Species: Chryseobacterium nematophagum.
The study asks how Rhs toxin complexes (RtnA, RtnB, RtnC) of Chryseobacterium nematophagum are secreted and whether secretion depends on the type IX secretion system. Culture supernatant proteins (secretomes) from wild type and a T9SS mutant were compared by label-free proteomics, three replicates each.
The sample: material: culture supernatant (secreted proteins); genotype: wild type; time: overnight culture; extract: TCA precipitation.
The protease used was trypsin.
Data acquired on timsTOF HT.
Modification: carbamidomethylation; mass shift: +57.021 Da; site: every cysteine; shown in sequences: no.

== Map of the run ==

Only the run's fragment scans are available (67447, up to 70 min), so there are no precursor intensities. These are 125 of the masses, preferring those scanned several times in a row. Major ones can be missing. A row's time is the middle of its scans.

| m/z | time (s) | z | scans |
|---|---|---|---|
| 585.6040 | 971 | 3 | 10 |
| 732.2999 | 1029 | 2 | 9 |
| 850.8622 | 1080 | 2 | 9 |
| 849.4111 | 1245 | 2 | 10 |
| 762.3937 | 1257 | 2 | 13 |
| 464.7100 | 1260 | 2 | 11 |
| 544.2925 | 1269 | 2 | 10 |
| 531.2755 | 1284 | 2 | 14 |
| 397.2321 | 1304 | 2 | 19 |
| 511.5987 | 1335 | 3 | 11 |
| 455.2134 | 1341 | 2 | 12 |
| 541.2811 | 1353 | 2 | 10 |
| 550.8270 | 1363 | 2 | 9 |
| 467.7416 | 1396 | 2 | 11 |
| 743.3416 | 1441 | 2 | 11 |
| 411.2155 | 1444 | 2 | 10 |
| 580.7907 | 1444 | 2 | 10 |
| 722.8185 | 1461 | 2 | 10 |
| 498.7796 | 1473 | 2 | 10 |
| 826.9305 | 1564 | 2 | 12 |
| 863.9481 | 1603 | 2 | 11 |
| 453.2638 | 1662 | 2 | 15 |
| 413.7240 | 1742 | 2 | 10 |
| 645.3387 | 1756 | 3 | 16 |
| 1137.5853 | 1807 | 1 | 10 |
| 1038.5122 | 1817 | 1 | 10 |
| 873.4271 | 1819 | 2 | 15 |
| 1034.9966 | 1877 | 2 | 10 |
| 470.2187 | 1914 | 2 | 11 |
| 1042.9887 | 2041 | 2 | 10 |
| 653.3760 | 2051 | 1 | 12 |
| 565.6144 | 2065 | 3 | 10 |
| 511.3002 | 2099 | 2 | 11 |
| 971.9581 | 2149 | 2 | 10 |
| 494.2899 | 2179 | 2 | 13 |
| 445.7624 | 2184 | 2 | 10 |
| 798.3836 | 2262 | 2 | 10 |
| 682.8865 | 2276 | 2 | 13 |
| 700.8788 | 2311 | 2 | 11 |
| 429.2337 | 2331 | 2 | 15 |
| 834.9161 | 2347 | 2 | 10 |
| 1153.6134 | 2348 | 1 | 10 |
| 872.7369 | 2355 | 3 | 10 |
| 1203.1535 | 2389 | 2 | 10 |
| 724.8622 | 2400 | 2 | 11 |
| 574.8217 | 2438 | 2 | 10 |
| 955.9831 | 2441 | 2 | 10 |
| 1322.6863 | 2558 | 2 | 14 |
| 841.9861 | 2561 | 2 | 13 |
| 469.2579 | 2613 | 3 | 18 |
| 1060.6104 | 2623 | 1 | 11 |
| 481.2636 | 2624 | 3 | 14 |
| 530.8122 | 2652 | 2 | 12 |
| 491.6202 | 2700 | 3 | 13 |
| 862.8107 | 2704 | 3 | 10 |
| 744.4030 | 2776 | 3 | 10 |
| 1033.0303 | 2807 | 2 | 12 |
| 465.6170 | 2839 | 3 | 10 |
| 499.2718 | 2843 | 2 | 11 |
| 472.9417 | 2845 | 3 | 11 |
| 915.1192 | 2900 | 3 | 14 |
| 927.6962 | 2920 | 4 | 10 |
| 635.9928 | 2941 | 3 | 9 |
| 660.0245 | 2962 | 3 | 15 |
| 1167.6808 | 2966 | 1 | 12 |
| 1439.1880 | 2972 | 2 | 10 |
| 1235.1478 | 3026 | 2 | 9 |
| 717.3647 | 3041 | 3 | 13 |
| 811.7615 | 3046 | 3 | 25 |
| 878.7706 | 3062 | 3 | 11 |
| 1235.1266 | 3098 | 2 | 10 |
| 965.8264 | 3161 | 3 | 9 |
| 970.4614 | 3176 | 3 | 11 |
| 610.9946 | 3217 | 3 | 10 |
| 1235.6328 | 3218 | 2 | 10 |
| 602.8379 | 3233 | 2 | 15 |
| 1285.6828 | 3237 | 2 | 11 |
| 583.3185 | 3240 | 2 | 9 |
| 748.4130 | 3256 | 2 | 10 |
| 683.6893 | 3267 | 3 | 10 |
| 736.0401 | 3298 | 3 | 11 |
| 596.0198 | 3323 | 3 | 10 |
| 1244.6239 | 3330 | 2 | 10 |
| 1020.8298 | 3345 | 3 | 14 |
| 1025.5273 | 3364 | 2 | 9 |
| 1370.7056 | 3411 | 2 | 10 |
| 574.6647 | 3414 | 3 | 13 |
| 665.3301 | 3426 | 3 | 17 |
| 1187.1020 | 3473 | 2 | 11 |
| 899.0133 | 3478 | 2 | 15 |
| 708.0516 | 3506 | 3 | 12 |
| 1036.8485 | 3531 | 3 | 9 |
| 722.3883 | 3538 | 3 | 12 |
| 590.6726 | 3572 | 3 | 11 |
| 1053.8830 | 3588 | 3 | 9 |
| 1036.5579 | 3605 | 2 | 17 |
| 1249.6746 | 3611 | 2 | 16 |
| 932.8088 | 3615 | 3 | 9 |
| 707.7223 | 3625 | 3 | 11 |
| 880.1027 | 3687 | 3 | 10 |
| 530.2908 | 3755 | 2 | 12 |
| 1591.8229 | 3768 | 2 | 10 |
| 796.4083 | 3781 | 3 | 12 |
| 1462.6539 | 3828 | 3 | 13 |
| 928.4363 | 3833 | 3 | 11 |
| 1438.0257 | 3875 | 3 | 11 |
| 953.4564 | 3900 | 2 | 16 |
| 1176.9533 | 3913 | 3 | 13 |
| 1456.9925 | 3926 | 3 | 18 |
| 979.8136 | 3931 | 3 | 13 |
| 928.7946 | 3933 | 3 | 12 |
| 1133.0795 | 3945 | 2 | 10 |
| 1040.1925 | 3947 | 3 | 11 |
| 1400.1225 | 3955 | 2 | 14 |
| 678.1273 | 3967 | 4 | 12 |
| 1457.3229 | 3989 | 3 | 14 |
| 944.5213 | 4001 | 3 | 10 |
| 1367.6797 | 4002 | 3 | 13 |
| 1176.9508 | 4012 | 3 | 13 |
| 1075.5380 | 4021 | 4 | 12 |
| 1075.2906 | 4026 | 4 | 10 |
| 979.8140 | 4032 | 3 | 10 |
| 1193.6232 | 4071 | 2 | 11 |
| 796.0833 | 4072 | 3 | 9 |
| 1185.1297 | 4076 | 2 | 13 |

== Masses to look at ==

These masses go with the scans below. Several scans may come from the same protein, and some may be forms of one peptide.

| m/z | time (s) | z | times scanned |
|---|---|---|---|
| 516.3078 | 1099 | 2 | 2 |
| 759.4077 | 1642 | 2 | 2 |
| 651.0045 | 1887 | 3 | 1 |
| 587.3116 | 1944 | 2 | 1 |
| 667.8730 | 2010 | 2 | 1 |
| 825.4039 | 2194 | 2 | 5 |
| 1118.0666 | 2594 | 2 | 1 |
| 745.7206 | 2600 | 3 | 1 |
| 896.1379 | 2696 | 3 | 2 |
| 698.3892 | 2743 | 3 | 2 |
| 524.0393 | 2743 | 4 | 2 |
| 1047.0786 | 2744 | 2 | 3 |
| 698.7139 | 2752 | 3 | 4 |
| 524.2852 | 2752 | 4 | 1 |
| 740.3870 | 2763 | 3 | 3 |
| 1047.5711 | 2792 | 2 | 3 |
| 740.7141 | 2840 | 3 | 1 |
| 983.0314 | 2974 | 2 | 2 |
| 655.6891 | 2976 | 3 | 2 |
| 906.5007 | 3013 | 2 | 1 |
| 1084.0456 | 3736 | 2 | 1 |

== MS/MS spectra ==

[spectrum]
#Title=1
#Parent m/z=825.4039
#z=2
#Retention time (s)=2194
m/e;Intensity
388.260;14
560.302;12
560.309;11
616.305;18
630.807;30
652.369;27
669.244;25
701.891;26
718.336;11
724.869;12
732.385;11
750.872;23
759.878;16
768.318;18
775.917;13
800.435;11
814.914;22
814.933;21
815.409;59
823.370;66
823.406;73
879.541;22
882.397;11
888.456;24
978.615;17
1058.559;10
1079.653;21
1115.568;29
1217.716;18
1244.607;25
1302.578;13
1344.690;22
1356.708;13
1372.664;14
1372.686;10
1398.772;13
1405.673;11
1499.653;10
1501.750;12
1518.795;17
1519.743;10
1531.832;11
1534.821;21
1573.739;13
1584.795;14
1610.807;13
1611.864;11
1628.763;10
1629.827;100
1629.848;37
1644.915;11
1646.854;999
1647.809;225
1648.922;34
Peak annotations:
y5: 560.30
y10: 1058.56
y11 +G: 1115.57
y12 +E: 1244.61
Match: YIEEGGIDVNGLENK 90%
Source protein: T9SS C-terminal target domain-containing protein (D1632_09960, A0A3M7LEH2)

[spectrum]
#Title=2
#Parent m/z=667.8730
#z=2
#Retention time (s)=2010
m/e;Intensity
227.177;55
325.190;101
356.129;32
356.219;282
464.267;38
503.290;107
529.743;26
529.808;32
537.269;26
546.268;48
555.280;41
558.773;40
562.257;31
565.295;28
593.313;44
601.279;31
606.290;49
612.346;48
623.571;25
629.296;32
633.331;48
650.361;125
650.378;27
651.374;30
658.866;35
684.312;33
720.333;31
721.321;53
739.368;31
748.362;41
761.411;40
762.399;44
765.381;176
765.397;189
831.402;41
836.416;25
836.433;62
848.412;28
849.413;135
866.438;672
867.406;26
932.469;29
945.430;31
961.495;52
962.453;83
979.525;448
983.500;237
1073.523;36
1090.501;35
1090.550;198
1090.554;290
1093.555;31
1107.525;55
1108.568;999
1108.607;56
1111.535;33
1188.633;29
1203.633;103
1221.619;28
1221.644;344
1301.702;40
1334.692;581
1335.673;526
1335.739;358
Peak annotations:
y4: 503.29
y5 +F: 650.36
y6 +D: 765.38
y7 +T: 866.44
y8 +I: 979.53
y9 +E: 1108.57
y10 +I: 1221.64
b2 +II: 227.18
b3 +E: 356.22
b10: 1188.63
y5-NH3: 633.33
y6-NH3: 748.36
y7-H2O: 848.41
y7-NH3: 849.41
y8-H2O: 961.50
y9-H2O: 1090.55
y9-NH3++: 546.27
y10-H2O: 1203.63
precursor-H2O++: 658.87
Match: IIEITDFNKNK 99%
Source protein: T9SS C-terminal target domain-containing protein (D1632_09960, A0A3M7LEH2)

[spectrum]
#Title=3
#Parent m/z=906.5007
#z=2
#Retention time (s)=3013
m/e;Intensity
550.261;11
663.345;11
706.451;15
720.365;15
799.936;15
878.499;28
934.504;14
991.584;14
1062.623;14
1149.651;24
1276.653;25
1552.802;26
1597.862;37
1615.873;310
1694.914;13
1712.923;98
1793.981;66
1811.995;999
Peak annotations:
y6: 706.45
y8 +GD: 878.50
y9 +L: 991.58
y10 +A: 1062.62
y11 +S: 1149.65
y15: 1615.87
y16 +P: 1712.92
b5: 550.26
b6 +L: 663.35
b9 +SAL: 934.50
b13: 1276.65
b14++ +Y: 720.37
b15 +L: 1552.80
y15-H2O: 1597.86
y16-H2O: 1694.91
precursor: 1812.00
Match: VPHTDLSALGDGIYLLK 99%
Source protein: T9SS C-terminal target domain-containing protein (D1632_09960, A0A3M7LEH2)

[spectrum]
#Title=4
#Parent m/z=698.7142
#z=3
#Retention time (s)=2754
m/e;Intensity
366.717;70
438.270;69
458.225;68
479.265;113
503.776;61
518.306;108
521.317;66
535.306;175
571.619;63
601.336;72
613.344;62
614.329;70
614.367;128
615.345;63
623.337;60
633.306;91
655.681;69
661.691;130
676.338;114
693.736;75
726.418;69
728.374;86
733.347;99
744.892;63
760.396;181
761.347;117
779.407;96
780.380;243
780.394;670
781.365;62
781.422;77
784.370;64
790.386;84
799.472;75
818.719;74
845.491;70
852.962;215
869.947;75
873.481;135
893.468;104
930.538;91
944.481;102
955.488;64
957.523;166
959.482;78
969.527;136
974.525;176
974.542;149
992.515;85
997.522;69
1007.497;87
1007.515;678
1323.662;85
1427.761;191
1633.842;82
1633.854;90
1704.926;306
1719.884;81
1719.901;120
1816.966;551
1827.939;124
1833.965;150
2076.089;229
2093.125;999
Peak annotations:
y6: 780.39
y7 +I: 893.47
y8 +N: 1007.52
y14++: 869.95
b6: 726.42
b7 +F: 873.48
b8 +T: 974.53
b10++ +IN: 601.34
y11-NH3++: 676.34
b8-NH3: 957.52
b9-H2O++: 535.31
a7: 845.49
Match: INKQELFTINIFDQ(deam)NKK 40% / INKQELFTINIFDQN(deam)KK 25% / other 35%
Source protein: T9SS C-terminal target domain-containing protein (D1632_09960, A0A3M7LEH2), if the peptide is right

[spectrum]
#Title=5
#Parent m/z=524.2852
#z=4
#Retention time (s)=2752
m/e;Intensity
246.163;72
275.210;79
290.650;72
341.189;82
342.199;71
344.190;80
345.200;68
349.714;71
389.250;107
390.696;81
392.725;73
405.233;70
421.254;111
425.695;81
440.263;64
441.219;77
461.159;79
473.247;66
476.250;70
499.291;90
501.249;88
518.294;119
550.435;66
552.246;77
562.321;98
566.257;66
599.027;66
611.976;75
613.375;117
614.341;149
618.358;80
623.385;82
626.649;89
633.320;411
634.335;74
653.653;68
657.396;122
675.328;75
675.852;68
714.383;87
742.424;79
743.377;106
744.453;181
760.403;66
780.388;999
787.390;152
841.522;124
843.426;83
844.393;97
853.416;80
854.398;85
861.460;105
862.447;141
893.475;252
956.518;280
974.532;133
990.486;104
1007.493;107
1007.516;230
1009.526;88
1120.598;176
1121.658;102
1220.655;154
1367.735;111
Peak annotations:
y2 +KK: 275.21
y3 +N: 389.25
y4 +Q(deam): 518.29
y5 +D: 633.32
y6 +F: 780.39
y6++: 390.70
y7 +I: 893.48
y8 +N: 1007.52
y9 +I: 1120.60
b8: 974.53
y8-NH3: 990.49
y11-H2O++: 675.85
b8-H2O: 956.52
int(FTIN): 476.25
int(KQEL): 499.29
Match: INKQELFTINIFDQ(deam)NKK 90% / INKQELFTINIFDQN(deam)KK 5%
Source protein: T9SS C-terminal target domain-containing protein (D1632_09960, A0A3M7LEH2)

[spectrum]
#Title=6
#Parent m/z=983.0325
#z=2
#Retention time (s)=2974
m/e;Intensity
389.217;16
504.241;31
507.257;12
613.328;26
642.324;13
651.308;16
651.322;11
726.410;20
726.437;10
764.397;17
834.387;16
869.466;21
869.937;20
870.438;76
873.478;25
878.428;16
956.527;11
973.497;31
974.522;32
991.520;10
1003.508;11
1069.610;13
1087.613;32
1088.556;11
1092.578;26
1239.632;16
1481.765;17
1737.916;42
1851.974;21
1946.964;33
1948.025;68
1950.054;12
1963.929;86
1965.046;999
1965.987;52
Against scan 5, the neutral mass is about 129.06 Da lighter. Recurring here: that scan's b8. Shifted by that mass: that scan's y7 to 764.40 (y6 here), y9 to 991.52 (y8 here).
Peak annotations:
y3 +QNK: 389.22
y4 +D: 504.24
y5 +F: 651.31
y6 +I: 764.40
y7 +N: 878.43
y8 +I: 991.52
y9 +T: 1092.58
y10 +F: 1239.63
y12 +EL: 1481.77
y14 +KQ: 1737.92
y14++: 869.47
y15 +N: 1851.97
b5: 613.33
b6 +L: 726.41
b7 +F: 873.48
b8 +T: 974.52
b9 +I: 1087.61
y8-H2O: 973.50
b8-H2O: 956.53
b9-H2O: 1069.61
precursor: 1965.05
Match: INKQELFTINIFDQNK 99%
Source protein: T9SS C-terminal target domain-containing protein (D1632_09960, A0A3M7LEH2)

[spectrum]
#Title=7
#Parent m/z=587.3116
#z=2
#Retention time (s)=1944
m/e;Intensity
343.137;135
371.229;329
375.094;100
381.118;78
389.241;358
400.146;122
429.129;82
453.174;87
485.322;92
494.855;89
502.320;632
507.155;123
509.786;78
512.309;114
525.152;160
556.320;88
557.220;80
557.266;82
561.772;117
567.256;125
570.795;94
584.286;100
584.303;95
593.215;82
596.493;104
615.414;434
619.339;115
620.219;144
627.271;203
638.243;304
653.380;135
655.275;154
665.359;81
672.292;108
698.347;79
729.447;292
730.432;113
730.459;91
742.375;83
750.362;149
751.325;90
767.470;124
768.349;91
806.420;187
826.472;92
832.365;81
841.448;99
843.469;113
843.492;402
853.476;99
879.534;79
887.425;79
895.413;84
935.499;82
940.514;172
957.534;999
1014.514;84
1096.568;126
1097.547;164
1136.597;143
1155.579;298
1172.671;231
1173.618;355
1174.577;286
Peak annotations:
y3 +ELK: 389.24
y4 +I: 502.32
y5 +I: 615.41
y6 +N: 729.45
y7 +N: 843.49
y8 +N: 957.53
b6: 672.29
y3-H2O: 371.23
y7-NH3: 826.47
y8-NH3: 940.51
b6-NH3: 655.28
b7-NH3: 768.35
int(NNN): 343.14
Match: SENNNIIELK 99%
Source protein: T9SS C-terminal target domain-containing protein (D1632_09960, A0A3M7LEH2)

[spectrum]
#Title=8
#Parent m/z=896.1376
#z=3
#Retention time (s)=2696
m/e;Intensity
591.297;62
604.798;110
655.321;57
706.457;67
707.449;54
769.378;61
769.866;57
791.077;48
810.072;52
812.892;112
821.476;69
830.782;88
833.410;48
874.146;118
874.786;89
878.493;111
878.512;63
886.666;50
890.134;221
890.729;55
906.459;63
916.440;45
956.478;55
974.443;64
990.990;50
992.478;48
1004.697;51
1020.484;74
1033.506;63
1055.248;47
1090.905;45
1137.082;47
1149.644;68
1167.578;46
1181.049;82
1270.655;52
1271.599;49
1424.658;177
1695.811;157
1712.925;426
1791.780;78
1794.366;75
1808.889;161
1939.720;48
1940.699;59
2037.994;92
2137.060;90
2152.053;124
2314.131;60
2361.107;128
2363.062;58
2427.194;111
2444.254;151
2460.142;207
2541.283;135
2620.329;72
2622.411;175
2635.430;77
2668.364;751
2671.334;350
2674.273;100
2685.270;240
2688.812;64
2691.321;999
Compared with scan 3, the neutral mass is about 874.40 Da heavier. Shared peaks include scan 3's y6, y8, y11 and y16. Shifted by that mass: that scan's b5 to 1424.66 (b12 here), b9 to 1808.89 (b16 here), b15 to 2427.19 (b22 here).
Peak annotations:
y6: 706.46
y7 +D: 821.48
y8 +G: 878.49
y11 +SAL: 1149.64
y16: 1712.93
y22: 2444.25
b10++: 604.80
b11++ +T: 655.32
b12 +D: 1424.66
b13++ +L: 769.38
b14++ +S: 812.89
b15 +A: 1695.81
b16 +L: 1808.89
b18++ +GD: 990.99
b19 +G: 2037.99
b21 +IY: 2314.13
b22 +L: 2427.19
b23++ +L: 1270.66
b8-H2O: 956.48
precursor-H2O+++: 890.13
Match: NKNENM(ox)KVPHTDLSALGDGIYLLK 99%
Source protein: T9SS C-terminal target domain-containing protein (D1632_09960, A0A3M7LEH2)

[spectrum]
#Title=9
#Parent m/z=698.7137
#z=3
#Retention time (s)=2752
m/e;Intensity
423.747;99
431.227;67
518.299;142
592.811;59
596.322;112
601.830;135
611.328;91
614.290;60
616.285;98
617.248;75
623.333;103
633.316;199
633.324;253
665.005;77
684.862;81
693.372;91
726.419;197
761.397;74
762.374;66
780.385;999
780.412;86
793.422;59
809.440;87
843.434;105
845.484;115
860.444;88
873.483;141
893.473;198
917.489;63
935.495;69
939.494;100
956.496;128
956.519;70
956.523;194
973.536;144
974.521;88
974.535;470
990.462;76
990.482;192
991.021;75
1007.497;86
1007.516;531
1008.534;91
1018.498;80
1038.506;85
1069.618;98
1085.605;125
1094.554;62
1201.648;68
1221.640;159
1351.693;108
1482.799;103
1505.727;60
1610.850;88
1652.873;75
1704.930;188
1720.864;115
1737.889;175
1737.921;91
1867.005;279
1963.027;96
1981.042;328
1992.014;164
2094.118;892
The same neutral mass as scan 5, in a different charge state and at about the same time. Recurring here: that scan's b8, y4, y5, y6, y7 and y8.
Peak annotations:
y4: 518.30
y5 +D: 633.32
y6 +F: 780.39
y7 +I: 893.47
y8 +N: 1007.52
y10 +TI: 1221.64
y10++: 611.33
y11++ +F: 684.86
y13 +EL: 1610.85
y15 +KQ: 1867.01
y16 +N: 1981.04
y16++: 991.02
b6: 726.42
b7 +F: 873.48
b8 +T: 974.54
b10 +IN: 1201.65
b16++: 974.52
y5-NH3: 616.29
y6-H2O: 762.37
y8-NH3: 990.48
y11-NH3: 1351.69
y14-H2O: 1720.86
y16-H2O: 1963.03
b8-H2O: 956.52
b9-H2O: 1069.62
b10-NH3++: 592.81
b13-NH3++: 780.41
a7: 845.48
precursor: 2094.12
Match: INKQELFTINIFDQ(deam)NKK 55% / INKQELFTINIFDQN(deam)KK 40%
Source protein: T9SS C-terminal target domain-containing protein (D1632_09960, A0A3M7LEH2)

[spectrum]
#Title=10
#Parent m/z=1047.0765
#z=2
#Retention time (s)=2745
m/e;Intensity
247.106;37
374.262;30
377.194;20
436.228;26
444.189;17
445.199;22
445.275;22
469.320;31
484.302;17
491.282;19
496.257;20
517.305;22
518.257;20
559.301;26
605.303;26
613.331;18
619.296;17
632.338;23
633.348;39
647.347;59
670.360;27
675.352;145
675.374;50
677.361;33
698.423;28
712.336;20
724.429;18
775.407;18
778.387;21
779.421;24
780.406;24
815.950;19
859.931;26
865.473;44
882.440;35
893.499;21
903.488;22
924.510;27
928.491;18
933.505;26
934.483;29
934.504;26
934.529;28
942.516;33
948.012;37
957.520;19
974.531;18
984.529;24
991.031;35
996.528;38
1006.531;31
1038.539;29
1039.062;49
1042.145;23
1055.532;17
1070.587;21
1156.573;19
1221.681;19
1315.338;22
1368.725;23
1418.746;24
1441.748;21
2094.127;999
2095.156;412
Relative to scan 5, the neutral mass is about 0.97 Da lighter. Shared peaks include scan 5's b8. Moved by the same mass: scan 5's y5 to 632.34, y8 to 1006.53.
Peak annotations:
y4: 517.31
y5 +D: 632.34
y8 +NIF: 1006.53
y15++: 933.51
b5: 613.33
b8 +LFT: 974.53
y15-H2O++: 924.51
b9-NH3: 1070.59
b13-NH3++: 780.41
Match: INKQELFTINIFDQNKK 90%
Source protein: T9SS C-terminal target domain-containing protein (D1632_09960, A0A3M7LEH2)

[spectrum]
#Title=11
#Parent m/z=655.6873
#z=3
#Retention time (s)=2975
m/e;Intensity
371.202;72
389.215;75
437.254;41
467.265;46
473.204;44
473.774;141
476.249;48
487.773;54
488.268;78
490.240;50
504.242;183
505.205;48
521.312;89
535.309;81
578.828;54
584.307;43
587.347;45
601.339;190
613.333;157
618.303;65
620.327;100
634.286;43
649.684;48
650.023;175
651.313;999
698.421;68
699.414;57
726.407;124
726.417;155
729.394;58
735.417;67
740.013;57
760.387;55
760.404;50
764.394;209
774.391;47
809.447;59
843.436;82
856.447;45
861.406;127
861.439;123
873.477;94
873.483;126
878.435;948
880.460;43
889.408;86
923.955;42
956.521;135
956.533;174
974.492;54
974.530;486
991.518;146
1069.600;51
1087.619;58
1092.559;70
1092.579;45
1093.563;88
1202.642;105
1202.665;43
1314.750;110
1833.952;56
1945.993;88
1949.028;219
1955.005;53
Same neutral mass as scan 6, at another charge and at about the same time. Shared peaks include that scan's b9, y3, y4, y5, y6, y7, y8 and y9.
Peak annotations:
y3 +QNK: 389.22
y4 +D: 504.24
y5 +F: 651.31
y6 +I: 764.39
y7 +N: 878.44
y8 +I: 991.52
y9 +T: 1092.56
y10++ +F: 620.33
b5: 613.33
b6 +L: 726.42
b7 +F: 873.48
b8 +T: 974.53
b8++: 487.77
b9 +I: 1087.62
b10++ +N: 601.34
b11 +I: 1314.75
y5-NH3: 634.29
y7-NH3: 861.41
y8-NH3: 974.49
y15-H2O: 1833.95
b4-NH3: 467.27
b7-NH3: 856.45
b8-H2O: 956.52
b9-H2O: 1069.60
b9-H2O++: 535.31
a6: 698.42
precursor-H2O+++: 649.68
precursor-NH3+++: 650.02
int(FTIN): 476.25
int(FDQN): 505.21
y9 isotope: 1093.56
Match: INKQELFTINIFDQNK 99%
Source protein: T9SS C-terminal target domain-containing protein (D1632_09960, A0A3M7LEH2)

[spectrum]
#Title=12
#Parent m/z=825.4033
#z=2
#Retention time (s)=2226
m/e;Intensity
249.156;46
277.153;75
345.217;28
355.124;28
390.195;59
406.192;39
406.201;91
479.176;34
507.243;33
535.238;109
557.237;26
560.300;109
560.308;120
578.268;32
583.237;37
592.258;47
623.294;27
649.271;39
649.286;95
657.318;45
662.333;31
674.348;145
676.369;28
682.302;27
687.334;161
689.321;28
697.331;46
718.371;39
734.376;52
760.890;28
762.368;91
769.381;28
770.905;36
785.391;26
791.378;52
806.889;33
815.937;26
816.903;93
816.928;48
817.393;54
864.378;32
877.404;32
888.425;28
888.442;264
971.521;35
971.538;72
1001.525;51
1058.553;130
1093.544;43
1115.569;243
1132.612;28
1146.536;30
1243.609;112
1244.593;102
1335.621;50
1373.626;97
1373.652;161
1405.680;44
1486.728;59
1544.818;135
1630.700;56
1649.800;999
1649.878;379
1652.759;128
Same precursor as scan 1. Recurring here: that scan's y5, y10, y11 and y12.
Peak annotations:
y3 +ENK: 390.20
y5 +GL: 560.30
y6 +N: 674.35
y8 +DV: 888.44
y9 +I: 1001.53
y10 +G: 1058.55
y11 +G: 1115.57
y12 +E: 1244.59
y13 +E: 1373.65
y13++: 687.33
y14 +I: 1486.73
b2 +YI: 277.15
b3 +E: 406.20
b4 +E: 535.24
b5 +G: 592.26
b6 +G: 649.29
b7 +I: 762.37
b8 +D: 877.40
y6-NH3: 657.32
b12-NH3: 1243.61
a2: 249.16
a4: 507.24
a7: 734.38
precursor-NH3++: 816.90
precursor: 1649.80
Match: YIEEGGIDVNGLENK 99%
Source protein: T9SS C-terminal target domain-containing protein (D1632_09960, A0A3M7LEH2)

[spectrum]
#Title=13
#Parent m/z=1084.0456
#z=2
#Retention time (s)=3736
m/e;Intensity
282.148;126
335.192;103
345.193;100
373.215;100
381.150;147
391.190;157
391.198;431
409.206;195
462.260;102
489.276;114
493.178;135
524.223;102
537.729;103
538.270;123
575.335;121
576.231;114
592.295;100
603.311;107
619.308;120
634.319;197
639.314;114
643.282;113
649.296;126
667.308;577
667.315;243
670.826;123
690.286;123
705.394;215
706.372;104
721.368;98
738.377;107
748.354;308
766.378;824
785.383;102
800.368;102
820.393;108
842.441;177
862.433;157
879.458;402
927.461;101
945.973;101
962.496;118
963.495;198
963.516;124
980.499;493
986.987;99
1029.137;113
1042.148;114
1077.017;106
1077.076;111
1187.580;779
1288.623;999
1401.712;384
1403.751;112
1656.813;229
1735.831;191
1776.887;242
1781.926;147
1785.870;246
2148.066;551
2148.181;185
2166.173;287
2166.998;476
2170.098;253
Peak annotations:
y3 +FDK: 409.21
y7: 927.46
y9 +PY: 1187.58
y10 +T: 1288.62
y11 +I: 1401.71
y14 +FEV: 1776.89
b3 +NYI: 391.20
b4 +F: 538.27
b5 +E: 667.31
b6 +V: 766.38
b7 +I: 879.46
b8 +T: 980.50
b5-H2O: 649.30
b6-H2O: 748.35
b7-NH3: 862.43
b8-H2O: 962.50
b8-NH3: 963.50
a5: 639.31
Match: NYIFEVITPYYNLQFDK 99%
Source protein: T9SS C-terminal target domain-containing protein (D1632_09960, A0A3M7LEH2)

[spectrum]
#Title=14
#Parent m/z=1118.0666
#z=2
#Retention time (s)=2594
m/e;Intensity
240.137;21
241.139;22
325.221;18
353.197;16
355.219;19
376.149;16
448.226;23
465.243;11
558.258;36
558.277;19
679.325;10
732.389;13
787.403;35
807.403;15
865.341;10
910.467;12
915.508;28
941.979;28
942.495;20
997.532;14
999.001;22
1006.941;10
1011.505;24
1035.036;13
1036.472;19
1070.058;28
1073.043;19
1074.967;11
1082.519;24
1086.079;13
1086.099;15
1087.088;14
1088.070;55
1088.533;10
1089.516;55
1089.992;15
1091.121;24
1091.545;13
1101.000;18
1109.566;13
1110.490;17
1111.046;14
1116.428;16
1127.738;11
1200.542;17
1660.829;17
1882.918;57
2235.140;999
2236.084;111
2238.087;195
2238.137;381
Peak annotations:
y4: 448.23
y7 +PEL: 787.40
y8 +K: 915.51
y16: 1882.92
y16++: 941.98
b3 +APA: 240.14
precursor-CH4SO++: 1086.08
precursor-NH3++: 1109.57
Match: APAIPYDYTSQIKPELPGM(ox)K 90%
Source protein: T9SS C-terminal target domain-containing protein (D1632_09960, A0A3M7LEH2)

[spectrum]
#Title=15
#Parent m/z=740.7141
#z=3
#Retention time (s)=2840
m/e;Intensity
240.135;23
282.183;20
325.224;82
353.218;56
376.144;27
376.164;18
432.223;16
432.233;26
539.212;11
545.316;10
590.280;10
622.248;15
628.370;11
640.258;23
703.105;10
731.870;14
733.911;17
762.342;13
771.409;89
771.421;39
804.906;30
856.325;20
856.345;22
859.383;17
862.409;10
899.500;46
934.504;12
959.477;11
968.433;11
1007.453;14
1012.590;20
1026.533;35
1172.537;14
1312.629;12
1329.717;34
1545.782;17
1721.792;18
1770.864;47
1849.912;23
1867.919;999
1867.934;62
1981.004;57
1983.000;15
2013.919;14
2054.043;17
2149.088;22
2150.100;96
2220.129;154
Peak annotations:
y4: 432.22
y5 +L: 545.32
y7 +PE: 771.41
y8 +K: 899.50
y9 +I: 1012.59
y12 +TSQ(deam): 1329.72
y15 +YDY: 1770.86
y16 +P: 1867.92
y17 +I: 1981.00
y18++ +A: 1026.53
y19 +P: 2149.09
b3 +APA: 240.14
b4 +I: 353.22
y16-H2O: 1849.91
b17-H2O: 1867.93
a4: 325.22
precursor: 2220.13
int(PAI): 282.18
int(PYDY): 539.21
Match: APAIPYDYTSQ(deam)IKPELPGMK 95%
Source protein: T9SS C-terminal target domain-containing protein (D1632_09960, A0A3M7LEH2)

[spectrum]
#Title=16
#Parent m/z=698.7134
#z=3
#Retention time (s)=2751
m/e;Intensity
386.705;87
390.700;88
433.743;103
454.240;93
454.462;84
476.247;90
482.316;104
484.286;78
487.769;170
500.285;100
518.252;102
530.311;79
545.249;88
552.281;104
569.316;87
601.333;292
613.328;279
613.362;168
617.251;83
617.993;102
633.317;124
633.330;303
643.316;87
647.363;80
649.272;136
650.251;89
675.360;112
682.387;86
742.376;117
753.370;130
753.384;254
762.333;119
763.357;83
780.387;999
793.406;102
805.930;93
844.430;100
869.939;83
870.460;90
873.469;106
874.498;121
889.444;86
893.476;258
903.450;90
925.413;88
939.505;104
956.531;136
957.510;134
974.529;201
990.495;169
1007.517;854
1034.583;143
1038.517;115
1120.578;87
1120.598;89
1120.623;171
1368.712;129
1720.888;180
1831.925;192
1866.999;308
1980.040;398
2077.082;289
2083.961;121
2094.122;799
The same neutral mass as scan 5, in a different charge state and at about the same time. Recurring here: that scan's b8, y5, y6, y6++, y7, y8 and y9.
Peak annotations:
y5: 633.32
y6 +F: 780.39
y6++: 390.70
y7 +I: 893.48
y8 +N: 1007.52
y9 +I: 1120.60
y11 +FT: 1368.71
y13++ +EL: 805.93
y14++ +Q: 869.94
y15 +K: 1867.00
b4: 484.29
b5 +E: 613.33
b7 +LF: 873.47
b8 +T: 974.53
b8++: 487.77
b10++ +IN: 601.33
y4-H2O: 500.29
y6-NH3: 763.36
y8-NH3: 990.50
y9-NH3++: 552.28
y14-H2O: 1720.89
b8-H2O: 956.53
b8-NH3: 957.51
b14-H2O++: 844.43
precursor: 2094.12
int(FTIN): 476.25
Match: INKQELFTINIFDQ(deam)NKK 60% / INKQELFTINIFDQN(deam)KK 30%
Source protein: T9SS C-terminal target domain-containing protein (D1632_09960, A0A3M7LEH2)

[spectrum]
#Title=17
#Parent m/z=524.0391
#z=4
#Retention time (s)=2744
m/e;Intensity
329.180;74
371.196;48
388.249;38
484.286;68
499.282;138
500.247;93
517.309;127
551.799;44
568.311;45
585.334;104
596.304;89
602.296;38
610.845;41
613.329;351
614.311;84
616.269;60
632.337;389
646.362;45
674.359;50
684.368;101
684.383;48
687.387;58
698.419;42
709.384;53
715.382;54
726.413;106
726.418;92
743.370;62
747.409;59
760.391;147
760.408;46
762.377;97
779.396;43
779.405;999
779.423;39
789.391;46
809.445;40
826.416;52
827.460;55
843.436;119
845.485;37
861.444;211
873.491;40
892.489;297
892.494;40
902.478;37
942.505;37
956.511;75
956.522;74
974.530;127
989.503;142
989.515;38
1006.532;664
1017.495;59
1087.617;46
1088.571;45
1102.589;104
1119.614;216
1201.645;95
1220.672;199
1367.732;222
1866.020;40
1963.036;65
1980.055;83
The same neutral mass as scan 10, in a different charge state and at about the same time. Recurring here: scan 10's b5, b8, y4, y5 and y8.
Peak annotations:
y4: 517.31
y5 +D: 632.34
y6 +F: 779.41
y7 +I: 892.49
y8 +N: 1006.53
y9 +I: 1119.61
y10 +T: 1220.67
y11 +F: 1367.73
y11++: 684.37
y15: 1866.02
y16 +N: 1980.06
b4: 484.29
b5 +E: 613.33
b6 +L: 726.41
b7 +F: 873.49
b8 +T: 974.53
b9 +I: 1087.62
b10 +N: 1201.65
y6-NH3: 762.38
y8-NH3: 989.50
y9-NH3: 1102.59
y9-NH3++: 551.80
y16-NH3: 1963.04
b5-NH3: 596.30
b6-NH3: 709.38
b8-H2O: 956.52
a5: 585.33
a6: 698.42
a7: 845.49
int(TIN): 329.18
int(NKQE): 500.25
Match: INKQELFTINIFDQNKK 99%
Source protein: T9SS C-terminal target domain-containing protein (D1632_09960, A0A3M7LEH2)

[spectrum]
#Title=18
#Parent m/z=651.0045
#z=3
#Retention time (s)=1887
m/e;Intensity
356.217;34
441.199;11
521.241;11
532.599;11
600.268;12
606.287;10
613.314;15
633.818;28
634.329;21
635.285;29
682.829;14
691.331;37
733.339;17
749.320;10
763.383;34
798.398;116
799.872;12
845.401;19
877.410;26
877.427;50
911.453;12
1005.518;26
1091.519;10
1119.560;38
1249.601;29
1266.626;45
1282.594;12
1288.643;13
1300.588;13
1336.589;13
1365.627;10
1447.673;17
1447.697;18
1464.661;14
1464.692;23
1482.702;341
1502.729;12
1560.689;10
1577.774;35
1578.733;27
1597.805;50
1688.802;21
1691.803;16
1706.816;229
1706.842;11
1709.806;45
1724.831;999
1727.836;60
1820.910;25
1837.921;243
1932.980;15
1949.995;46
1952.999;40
Against scan 2, the neutral mass is about 616.26 Da heavier. Shared peaks include scan 2's b3. Shifted by that mass: that scan's y4 to 1119.56 (y9 here), y5 to 1266.63 (y10 here), y7 to 1482.70 (y12 here), y9 to 1724.83 (y14 here), y10 to 1837.92 (y15 here).
Peak annotations:
y4: 521.24
y5 +N: 635.29
y6 +K: 763.38
y7 +N: 877.43
y8 +K: 1005.52
y9 +N: 1119.56
y10 +F: 1266.63
y10++: 633.82
y11++ +D: 691.33
y12 +T: 1482.70
y13++ +I: 798.40
y13+++: 532.60
y14 +E: 1724.83
y15 +I: 1837.92
y15+++: 613.31
b3 +IIE: 356.22
y10-NH3: 1249.60
y12-H2O: 1464.69
y12-NH3++: 733.34
y13-H2O: 1577.77
y14-H2O: 1706.82
Match: IIEITDFNKNKNENMK 99%
Source protein: T9SS C-terminal target domain-containing protein (D1632_09960, A0A3M7LEH2)

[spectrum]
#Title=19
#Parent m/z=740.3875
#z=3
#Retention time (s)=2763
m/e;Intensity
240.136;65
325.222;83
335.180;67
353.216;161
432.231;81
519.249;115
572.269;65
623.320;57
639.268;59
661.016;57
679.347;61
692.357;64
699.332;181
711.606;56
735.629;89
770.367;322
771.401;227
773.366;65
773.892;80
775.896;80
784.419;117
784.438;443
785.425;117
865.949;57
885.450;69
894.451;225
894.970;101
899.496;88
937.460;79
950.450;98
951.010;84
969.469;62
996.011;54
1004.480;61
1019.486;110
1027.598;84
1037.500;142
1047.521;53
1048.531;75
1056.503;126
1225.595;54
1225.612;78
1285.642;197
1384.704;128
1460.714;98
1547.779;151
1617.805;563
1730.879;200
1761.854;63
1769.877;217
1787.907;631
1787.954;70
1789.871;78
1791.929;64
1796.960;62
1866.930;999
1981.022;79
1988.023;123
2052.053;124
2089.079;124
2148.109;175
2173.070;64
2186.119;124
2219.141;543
Relative to scan 15, this peptide measures about 0.98 Da lighter. Shared peaks include that scan's b3, b4, y4, y7 and y8. Shifted by that mass: scan 15's y15 to 1769.88, y16 to 1866.93, y19 to 2148.11.
Peak annotations:
y3 +GMK: 335.18
y4 +P: 432.23
y7 +PEL: 771.40
y8 +K: 899.50
y15: 1769.88
y15++: 885.45
y16 +P: 1866.93
y19 +PAI: 2148.11
b3 +APA: 240.14
b4 +I: 353.22
b16: 1787.91
b16++: 894.45
a4: 325.22
precursor: 2219.14
Match: APAIPYDYTSQIKPELPGMK 90%
Source protein: T9SS C-terminal target domain-containing protein (D1632_09960, A0A3M7LEH2)

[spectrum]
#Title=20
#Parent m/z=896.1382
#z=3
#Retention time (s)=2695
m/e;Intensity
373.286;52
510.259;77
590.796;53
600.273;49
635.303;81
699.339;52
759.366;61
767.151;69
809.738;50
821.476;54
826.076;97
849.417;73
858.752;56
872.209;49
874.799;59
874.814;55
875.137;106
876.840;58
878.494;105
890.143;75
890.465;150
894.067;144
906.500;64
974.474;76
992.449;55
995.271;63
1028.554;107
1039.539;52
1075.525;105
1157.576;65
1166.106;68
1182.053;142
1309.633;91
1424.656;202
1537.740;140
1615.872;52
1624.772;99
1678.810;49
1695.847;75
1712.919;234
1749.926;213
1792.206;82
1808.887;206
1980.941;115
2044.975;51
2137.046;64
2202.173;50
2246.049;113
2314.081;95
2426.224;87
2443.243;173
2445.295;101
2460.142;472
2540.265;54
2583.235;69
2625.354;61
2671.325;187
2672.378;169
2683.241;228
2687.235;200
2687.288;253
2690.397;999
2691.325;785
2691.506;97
Same precursor as scan 8 and at about the same time. Recurring here: that scan's b12, b16, y7, y8 and y16.
Peak annotations:
y3 +LLK: 373.29
y7: 821.48
y8 +G: 878.49
y15: 1615.87
y16 +P: 1712.92
y17++ +V: 906.50
b5: 600.27
b8 +M(ox)KV: 974.47
b11 +PHT: 1309.63
b12 +D: 1424.66
b13 +L: 1537.74
b14 +S: 1624.77
b16 +AL: 1808.89
b18 +GD: 1980.94
b21 +GIY: 2314.08
b21++: 1157.58
b23 +LL: 2540.27
y22-H2O: 2426.22
b15-NH3: 1678.81
precursor-CH4SO+++: 874.80
precursor-H2O+++: 890.14
precursor-NH3+++: 890.47
precursor-CH4SO+++ isotope: 875.14
Match: NKNENM(ox)KVPHTDLSALGDGIYLLK 99%
Source protein: T9SS C-terminal target domain-containing protein (D1632_09960, A0A3M7LEH2)

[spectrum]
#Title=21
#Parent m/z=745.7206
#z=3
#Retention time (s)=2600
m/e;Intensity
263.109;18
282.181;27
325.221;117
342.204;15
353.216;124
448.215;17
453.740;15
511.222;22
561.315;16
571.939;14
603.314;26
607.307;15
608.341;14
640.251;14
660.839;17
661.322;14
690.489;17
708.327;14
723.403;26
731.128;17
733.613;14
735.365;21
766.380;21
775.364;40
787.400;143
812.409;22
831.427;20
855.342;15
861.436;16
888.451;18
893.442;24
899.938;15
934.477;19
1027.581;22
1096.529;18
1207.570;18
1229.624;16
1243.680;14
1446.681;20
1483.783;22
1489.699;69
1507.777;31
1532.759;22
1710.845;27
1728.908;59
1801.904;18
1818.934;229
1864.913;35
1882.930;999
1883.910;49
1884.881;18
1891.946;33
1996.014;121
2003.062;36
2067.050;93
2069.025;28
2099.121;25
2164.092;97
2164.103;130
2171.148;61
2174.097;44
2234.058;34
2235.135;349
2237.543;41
Same neutral mass as scan 14, in a different charge state and at about the same time. Shared peaks include that scan's y4, y7 and y16.
Peak annotations:
y4: 448.22
y5 +L: 561.32
y7 +PE: 787.40
y11: 1243.68
y13 +YT: 1507.78
y15++ +YD: 893.44
y16 +P: 1882.93
y17 +I: 1996.01
y18 +A: 2067.05
y19 +P: 2164.10
b4: 353.22
b11: 1207.57
y7-CH4SO: 723.40
y16-CH4SO: 1818.93
y16-H2O: 1864.91
y18-CH4SO: 2003.06
b17-NH3++: 934.48
a4: 325.22
precursor: 2235.14
int(PAI): 282.18
Match: APAIPYDYTSQIKPELPGM(ox)K 98%
Source protein: T9SS C-terminal target domain-containing protein (D1632_09960, A0A3M7LEH2)

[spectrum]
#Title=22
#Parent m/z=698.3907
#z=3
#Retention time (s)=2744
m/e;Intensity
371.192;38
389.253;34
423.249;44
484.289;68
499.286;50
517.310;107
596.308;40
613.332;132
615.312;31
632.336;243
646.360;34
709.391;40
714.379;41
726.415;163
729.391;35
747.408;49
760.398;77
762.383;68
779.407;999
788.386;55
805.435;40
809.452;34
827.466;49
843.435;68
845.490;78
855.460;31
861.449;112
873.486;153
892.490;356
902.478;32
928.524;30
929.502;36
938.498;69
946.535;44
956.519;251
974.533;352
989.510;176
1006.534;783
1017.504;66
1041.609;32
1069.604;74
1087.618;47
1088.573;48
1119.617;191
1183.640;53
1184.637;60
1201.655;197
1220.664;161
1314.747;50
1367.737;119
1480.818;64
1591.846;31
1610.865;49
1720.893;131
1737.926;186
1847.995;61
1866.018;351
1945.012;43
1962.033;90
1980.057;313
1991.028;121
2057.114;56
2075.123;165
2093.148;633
Same neutral mass as scan 10, at another charge and at about the same time. Shared peaks include that scan's b5, b8, y4, y5 and y8.
Peak annotations:
y3 +NKK: 389.25
y4 +Q: 517.31
y5 +D: 632.34
y6 +F: 779.41
y7 +I: 892.49
y8 +N: 1006.53
y9 +I: 1119.62
y10 +T: 1220.66
y11 +F: 1367.74
y12 +L: 1480.82
y13++ +E: 805.44
y14 +Q: 1737.93
y15 +K: 1866.02
y16 +N: 1980.06
b4: 484.29
b5 +E: 613.33
b6 +L: 726.42
b7 +F: 873.49
b8 +T: 974.53
b9 +I: 1087.62
b10 +N: 1201.66
b11 +I: 1314.75
y5-NH3: 615.31
y6-NH3: 762.38
y8-NH3: 989.51
y13-H2O: 1591.85
y14-NH3: 1720.89
y15-H2O: 1848.00
y16-H2O: 1962.03
b5-NH3: 596.31
b6-NH3: 709.39
b8-H2O: 956.52
b9-H2O: 1069.60
b10-H2O: 1183.64
b10-NH3: 1184.64
a7: 845.49
a8: 946.54
precursor: 2093.15
int(QEL): 371.19
int(KQEL): 499.29
Match: INKQELFTINIFDQNKK 99%
Source protein: T9SS C-terminal target domain-containing protein (D1632_09960, A0A3M7LEH2)

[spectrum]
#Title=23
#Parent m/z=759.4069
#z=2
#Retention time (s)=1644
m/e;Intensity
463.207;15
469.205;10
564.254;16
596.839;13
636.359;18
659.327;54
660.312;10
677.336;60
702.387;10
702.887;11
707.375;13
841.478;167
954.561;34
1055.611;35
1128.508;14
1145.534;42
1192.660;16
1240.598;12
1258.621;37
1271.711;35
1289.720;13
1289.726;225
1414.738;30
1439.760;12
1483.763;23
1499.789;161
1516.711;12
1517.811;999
Peak annotations:
y7: 841.48
y8 +I: 954.56
y9 +T: 1055.61
y10 +H: 1192.66
y10++: 596.84
y11 +P: 1289.72
y12++ +N: 702.39
b4: 463.21
b5 +T: 564.25
b6 +I: 677.34
b10: 1145.53
b11 +I: 1258.62
y11-H2O: 1271.71
y11-H2O++: 636.36
b6-H2O: 659.33
b6-NH3: 660.31
b10-NH3: 1128.51
b11-H2O: 1240.60
precursor: 1517.81
int(PQNE): 469.21
y12++ isotope: 702.89
Match: NNPHTIPQNEIIK 99%
Source protein: T9SS C-terminal target domain-containing protein (D1632_09960, A0A3M7LEH2)

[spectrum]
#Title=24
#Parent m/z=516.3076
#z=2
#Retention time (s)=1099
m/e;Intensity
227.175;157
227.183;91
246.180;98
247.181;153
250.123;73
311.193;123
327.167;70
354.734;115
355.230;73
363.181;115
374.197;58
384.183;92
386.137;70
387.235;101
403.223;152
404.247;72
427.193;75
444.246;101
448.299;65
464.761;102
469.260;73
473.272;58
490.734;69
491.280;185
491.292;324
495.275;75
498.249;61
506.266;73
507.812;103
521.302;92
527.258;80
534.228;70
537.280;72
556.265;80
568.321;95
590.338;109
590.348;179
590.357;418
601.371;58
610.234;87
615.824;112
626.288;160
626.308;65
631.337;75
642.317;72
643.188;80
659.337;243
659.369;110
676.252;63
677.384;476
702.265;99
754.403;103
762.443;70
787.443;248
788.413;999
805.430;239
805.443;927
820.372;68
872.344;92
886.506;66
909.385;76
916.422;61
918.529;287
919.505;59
Peak annotations:
y3 +KEK: 404.25
y4 +S: 491.28
y5 +V: 590.35
y6 +S: 677.38
y7 +Q: 805.44
y7++: 403.22
y8 +I: 918.53
b2 +LI: 227.18
b3 +Q: 355.23
y4-H2O: 473.27
y6-H2O: 659.37
y7-H2O: 787.44
y7-NH3: 788.41
int(VSKE): 444.25
Match: LIQSVSKEK 99%
Source protein: T9SS C-terminal target domain-containing protein (D1632_09960, A0A3M7LEH2)

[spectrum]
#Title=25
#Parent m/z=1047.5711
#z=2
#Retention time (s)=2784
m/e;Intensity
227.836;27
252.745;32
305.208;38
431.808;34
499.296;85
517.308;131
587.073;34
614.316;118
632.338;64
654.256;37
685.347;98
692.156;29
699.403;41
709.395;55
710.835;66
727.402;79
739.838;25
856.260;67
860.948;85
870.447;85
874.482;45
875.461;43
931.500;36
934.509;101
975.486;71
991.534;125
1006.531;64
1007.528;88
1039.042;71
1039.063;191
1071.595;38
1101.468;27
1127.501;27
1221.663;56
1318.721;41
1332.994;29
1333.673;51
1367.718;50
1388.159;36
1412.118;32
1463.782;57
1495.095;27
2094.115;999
Peak annotations:
y4: 517.31
y5 +D: 632.34
y8 +NIF: 1006.53
y11 +FTI: 1367.72
b5: 614.32
b6 +L: 727.40
b7 +F: 874.48
y4-H2O: 499.30
y7-NH3: 875.46
y12-NH3: 1463.78
y14-NH3++: 860.95
b6-H2O: 709.40
a6: 699.40
precursor-NH3++: 1039.04
Match: IN(deam)KQELFTINIFDQNKK 45% / INKQ(deam)ELFTINIFDQNKK 40%
Source protein: T9SS C-terminal target domain-containing protein (D1632_09960, A0A3M7LEH2)

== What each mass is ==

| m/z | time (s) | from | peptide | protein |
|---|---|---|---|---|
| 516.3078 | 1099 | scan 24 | LIQSVSKEK | T9SS C-terminal target domain-containing protein (A0A3M7LEH2) |
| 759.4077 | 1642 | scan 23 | NNPHTIPQNEIIK | T9SS C-terminal target domain-containing protein (A0A3M7LEH2) |
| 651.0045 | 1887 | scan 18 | IIEITDFNKNKNENMK | T9SS C-terminal target domain-containing protein (A0A3M7LEH2) |
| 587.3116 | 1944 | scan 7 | SENNNIIELK | T9SS C-terminal target domain-containing protein (A0A3M7LEH2) |
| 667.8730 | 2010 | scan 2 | IIEITDFNKNK | T9SS C-terminal target domain-containing protein (A0A3M7LEH2) |
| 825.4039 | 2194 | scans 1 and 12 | YIEEGGIDVNGLENK | T9SS C-terminal target domain-containing protein (A0A3M7LEH2) |
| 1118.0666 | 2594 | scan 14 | APAIPYDYTSQIKPELPGM(ox)K | T9SS C-terminal target domain-containing protein (A0A3M7LEH2) |
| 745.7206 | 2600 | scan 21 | APAIPYDYTSQIKPELPGM(ox)K | T9SS C-terminal target domain-containing protein (A0A3M7LEH2) |
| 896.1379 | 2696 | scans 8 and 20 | NKNENM(ox)KVPHTDLSALGDGIYLLK | T9SS C-terminal target domain-containing protein (A0A3M7LEH2) |
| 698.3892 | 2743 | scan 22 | INKQELFTINIFDQNKK | T9SS C-terminal target domain-containing protein (A0A3M7LEH2) |
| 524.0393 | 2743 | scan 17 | INKQELFTINIFDQNKK | T9SS C-terminal target domain-containing protein (A0A3M7LEH2) |
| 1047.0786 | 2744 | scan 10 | INKQELFTINIFDQNKK | T9SS C-terminal target domain-containing protein (A0A3M7LEH2) |
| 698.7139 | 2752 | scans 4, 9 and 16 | INKQELFTINIFDQ(deam)NKK (site uncertain) | T9SS C-terminal target domain-containing protein (A0A3M7LEH2) |
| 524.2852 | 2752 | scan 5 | INKQELFTINIFDQ(deam)NKK (site uncertain) | T9SS C-terminal target domain-containing protein (A0A3M7LEH2) |
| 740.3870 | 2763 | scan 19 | APAIPYDYTSQIKPELPGMK | T9SS C-terminal target domain-containing protein (A0A3M7LEH2) |
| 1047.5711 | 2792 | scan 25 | IN(deam)KQELFTINIFDQNKK (site uncertain) | T9SS C-terminal target domain-containing protein (A0A3M7LEH2) |
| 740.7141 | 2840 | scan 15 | APAIPYDYTSQ(deam)IKPELPGMK | T9SS C-terminal target domain-containing protein (A0A3M7LEH2) |
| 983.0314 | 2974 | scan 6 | INKQELFTINIFDQNK | T9SS C-terminal target domain-containing protein (A0A3M7LEH2) |
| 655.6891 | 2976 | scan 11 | INKQELFTINIFDQNK | T9SS C-terminal target domain-containing protein (A0A3M7LEH2) |
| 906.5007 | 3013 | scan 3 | VPHTDLSALGDGIYLLK | T9SS C-terminal target domain-containing protein (A0A3M7LEH2) |
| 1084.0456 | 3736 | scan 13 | NYIFEVITPYYNLQFDK | T9SS C-terminal target domain-containing protein (A0A3M7LEH2) |

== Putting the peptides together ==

- Scans 1, 2, 3, 5, 6, 7, 8, 9, 10, 11, 12, 13, 14, 15, 16, 17, 18, 19, 20, 21, 22, 23, 24 and 25: 12 peptides of T9SS C-terminal target domain-containing protein (D1632_09960, A0A3M7LEH2). These scans cover residues 421-473 and 488-568 of its 651 residues. Scan 4 may belong here too.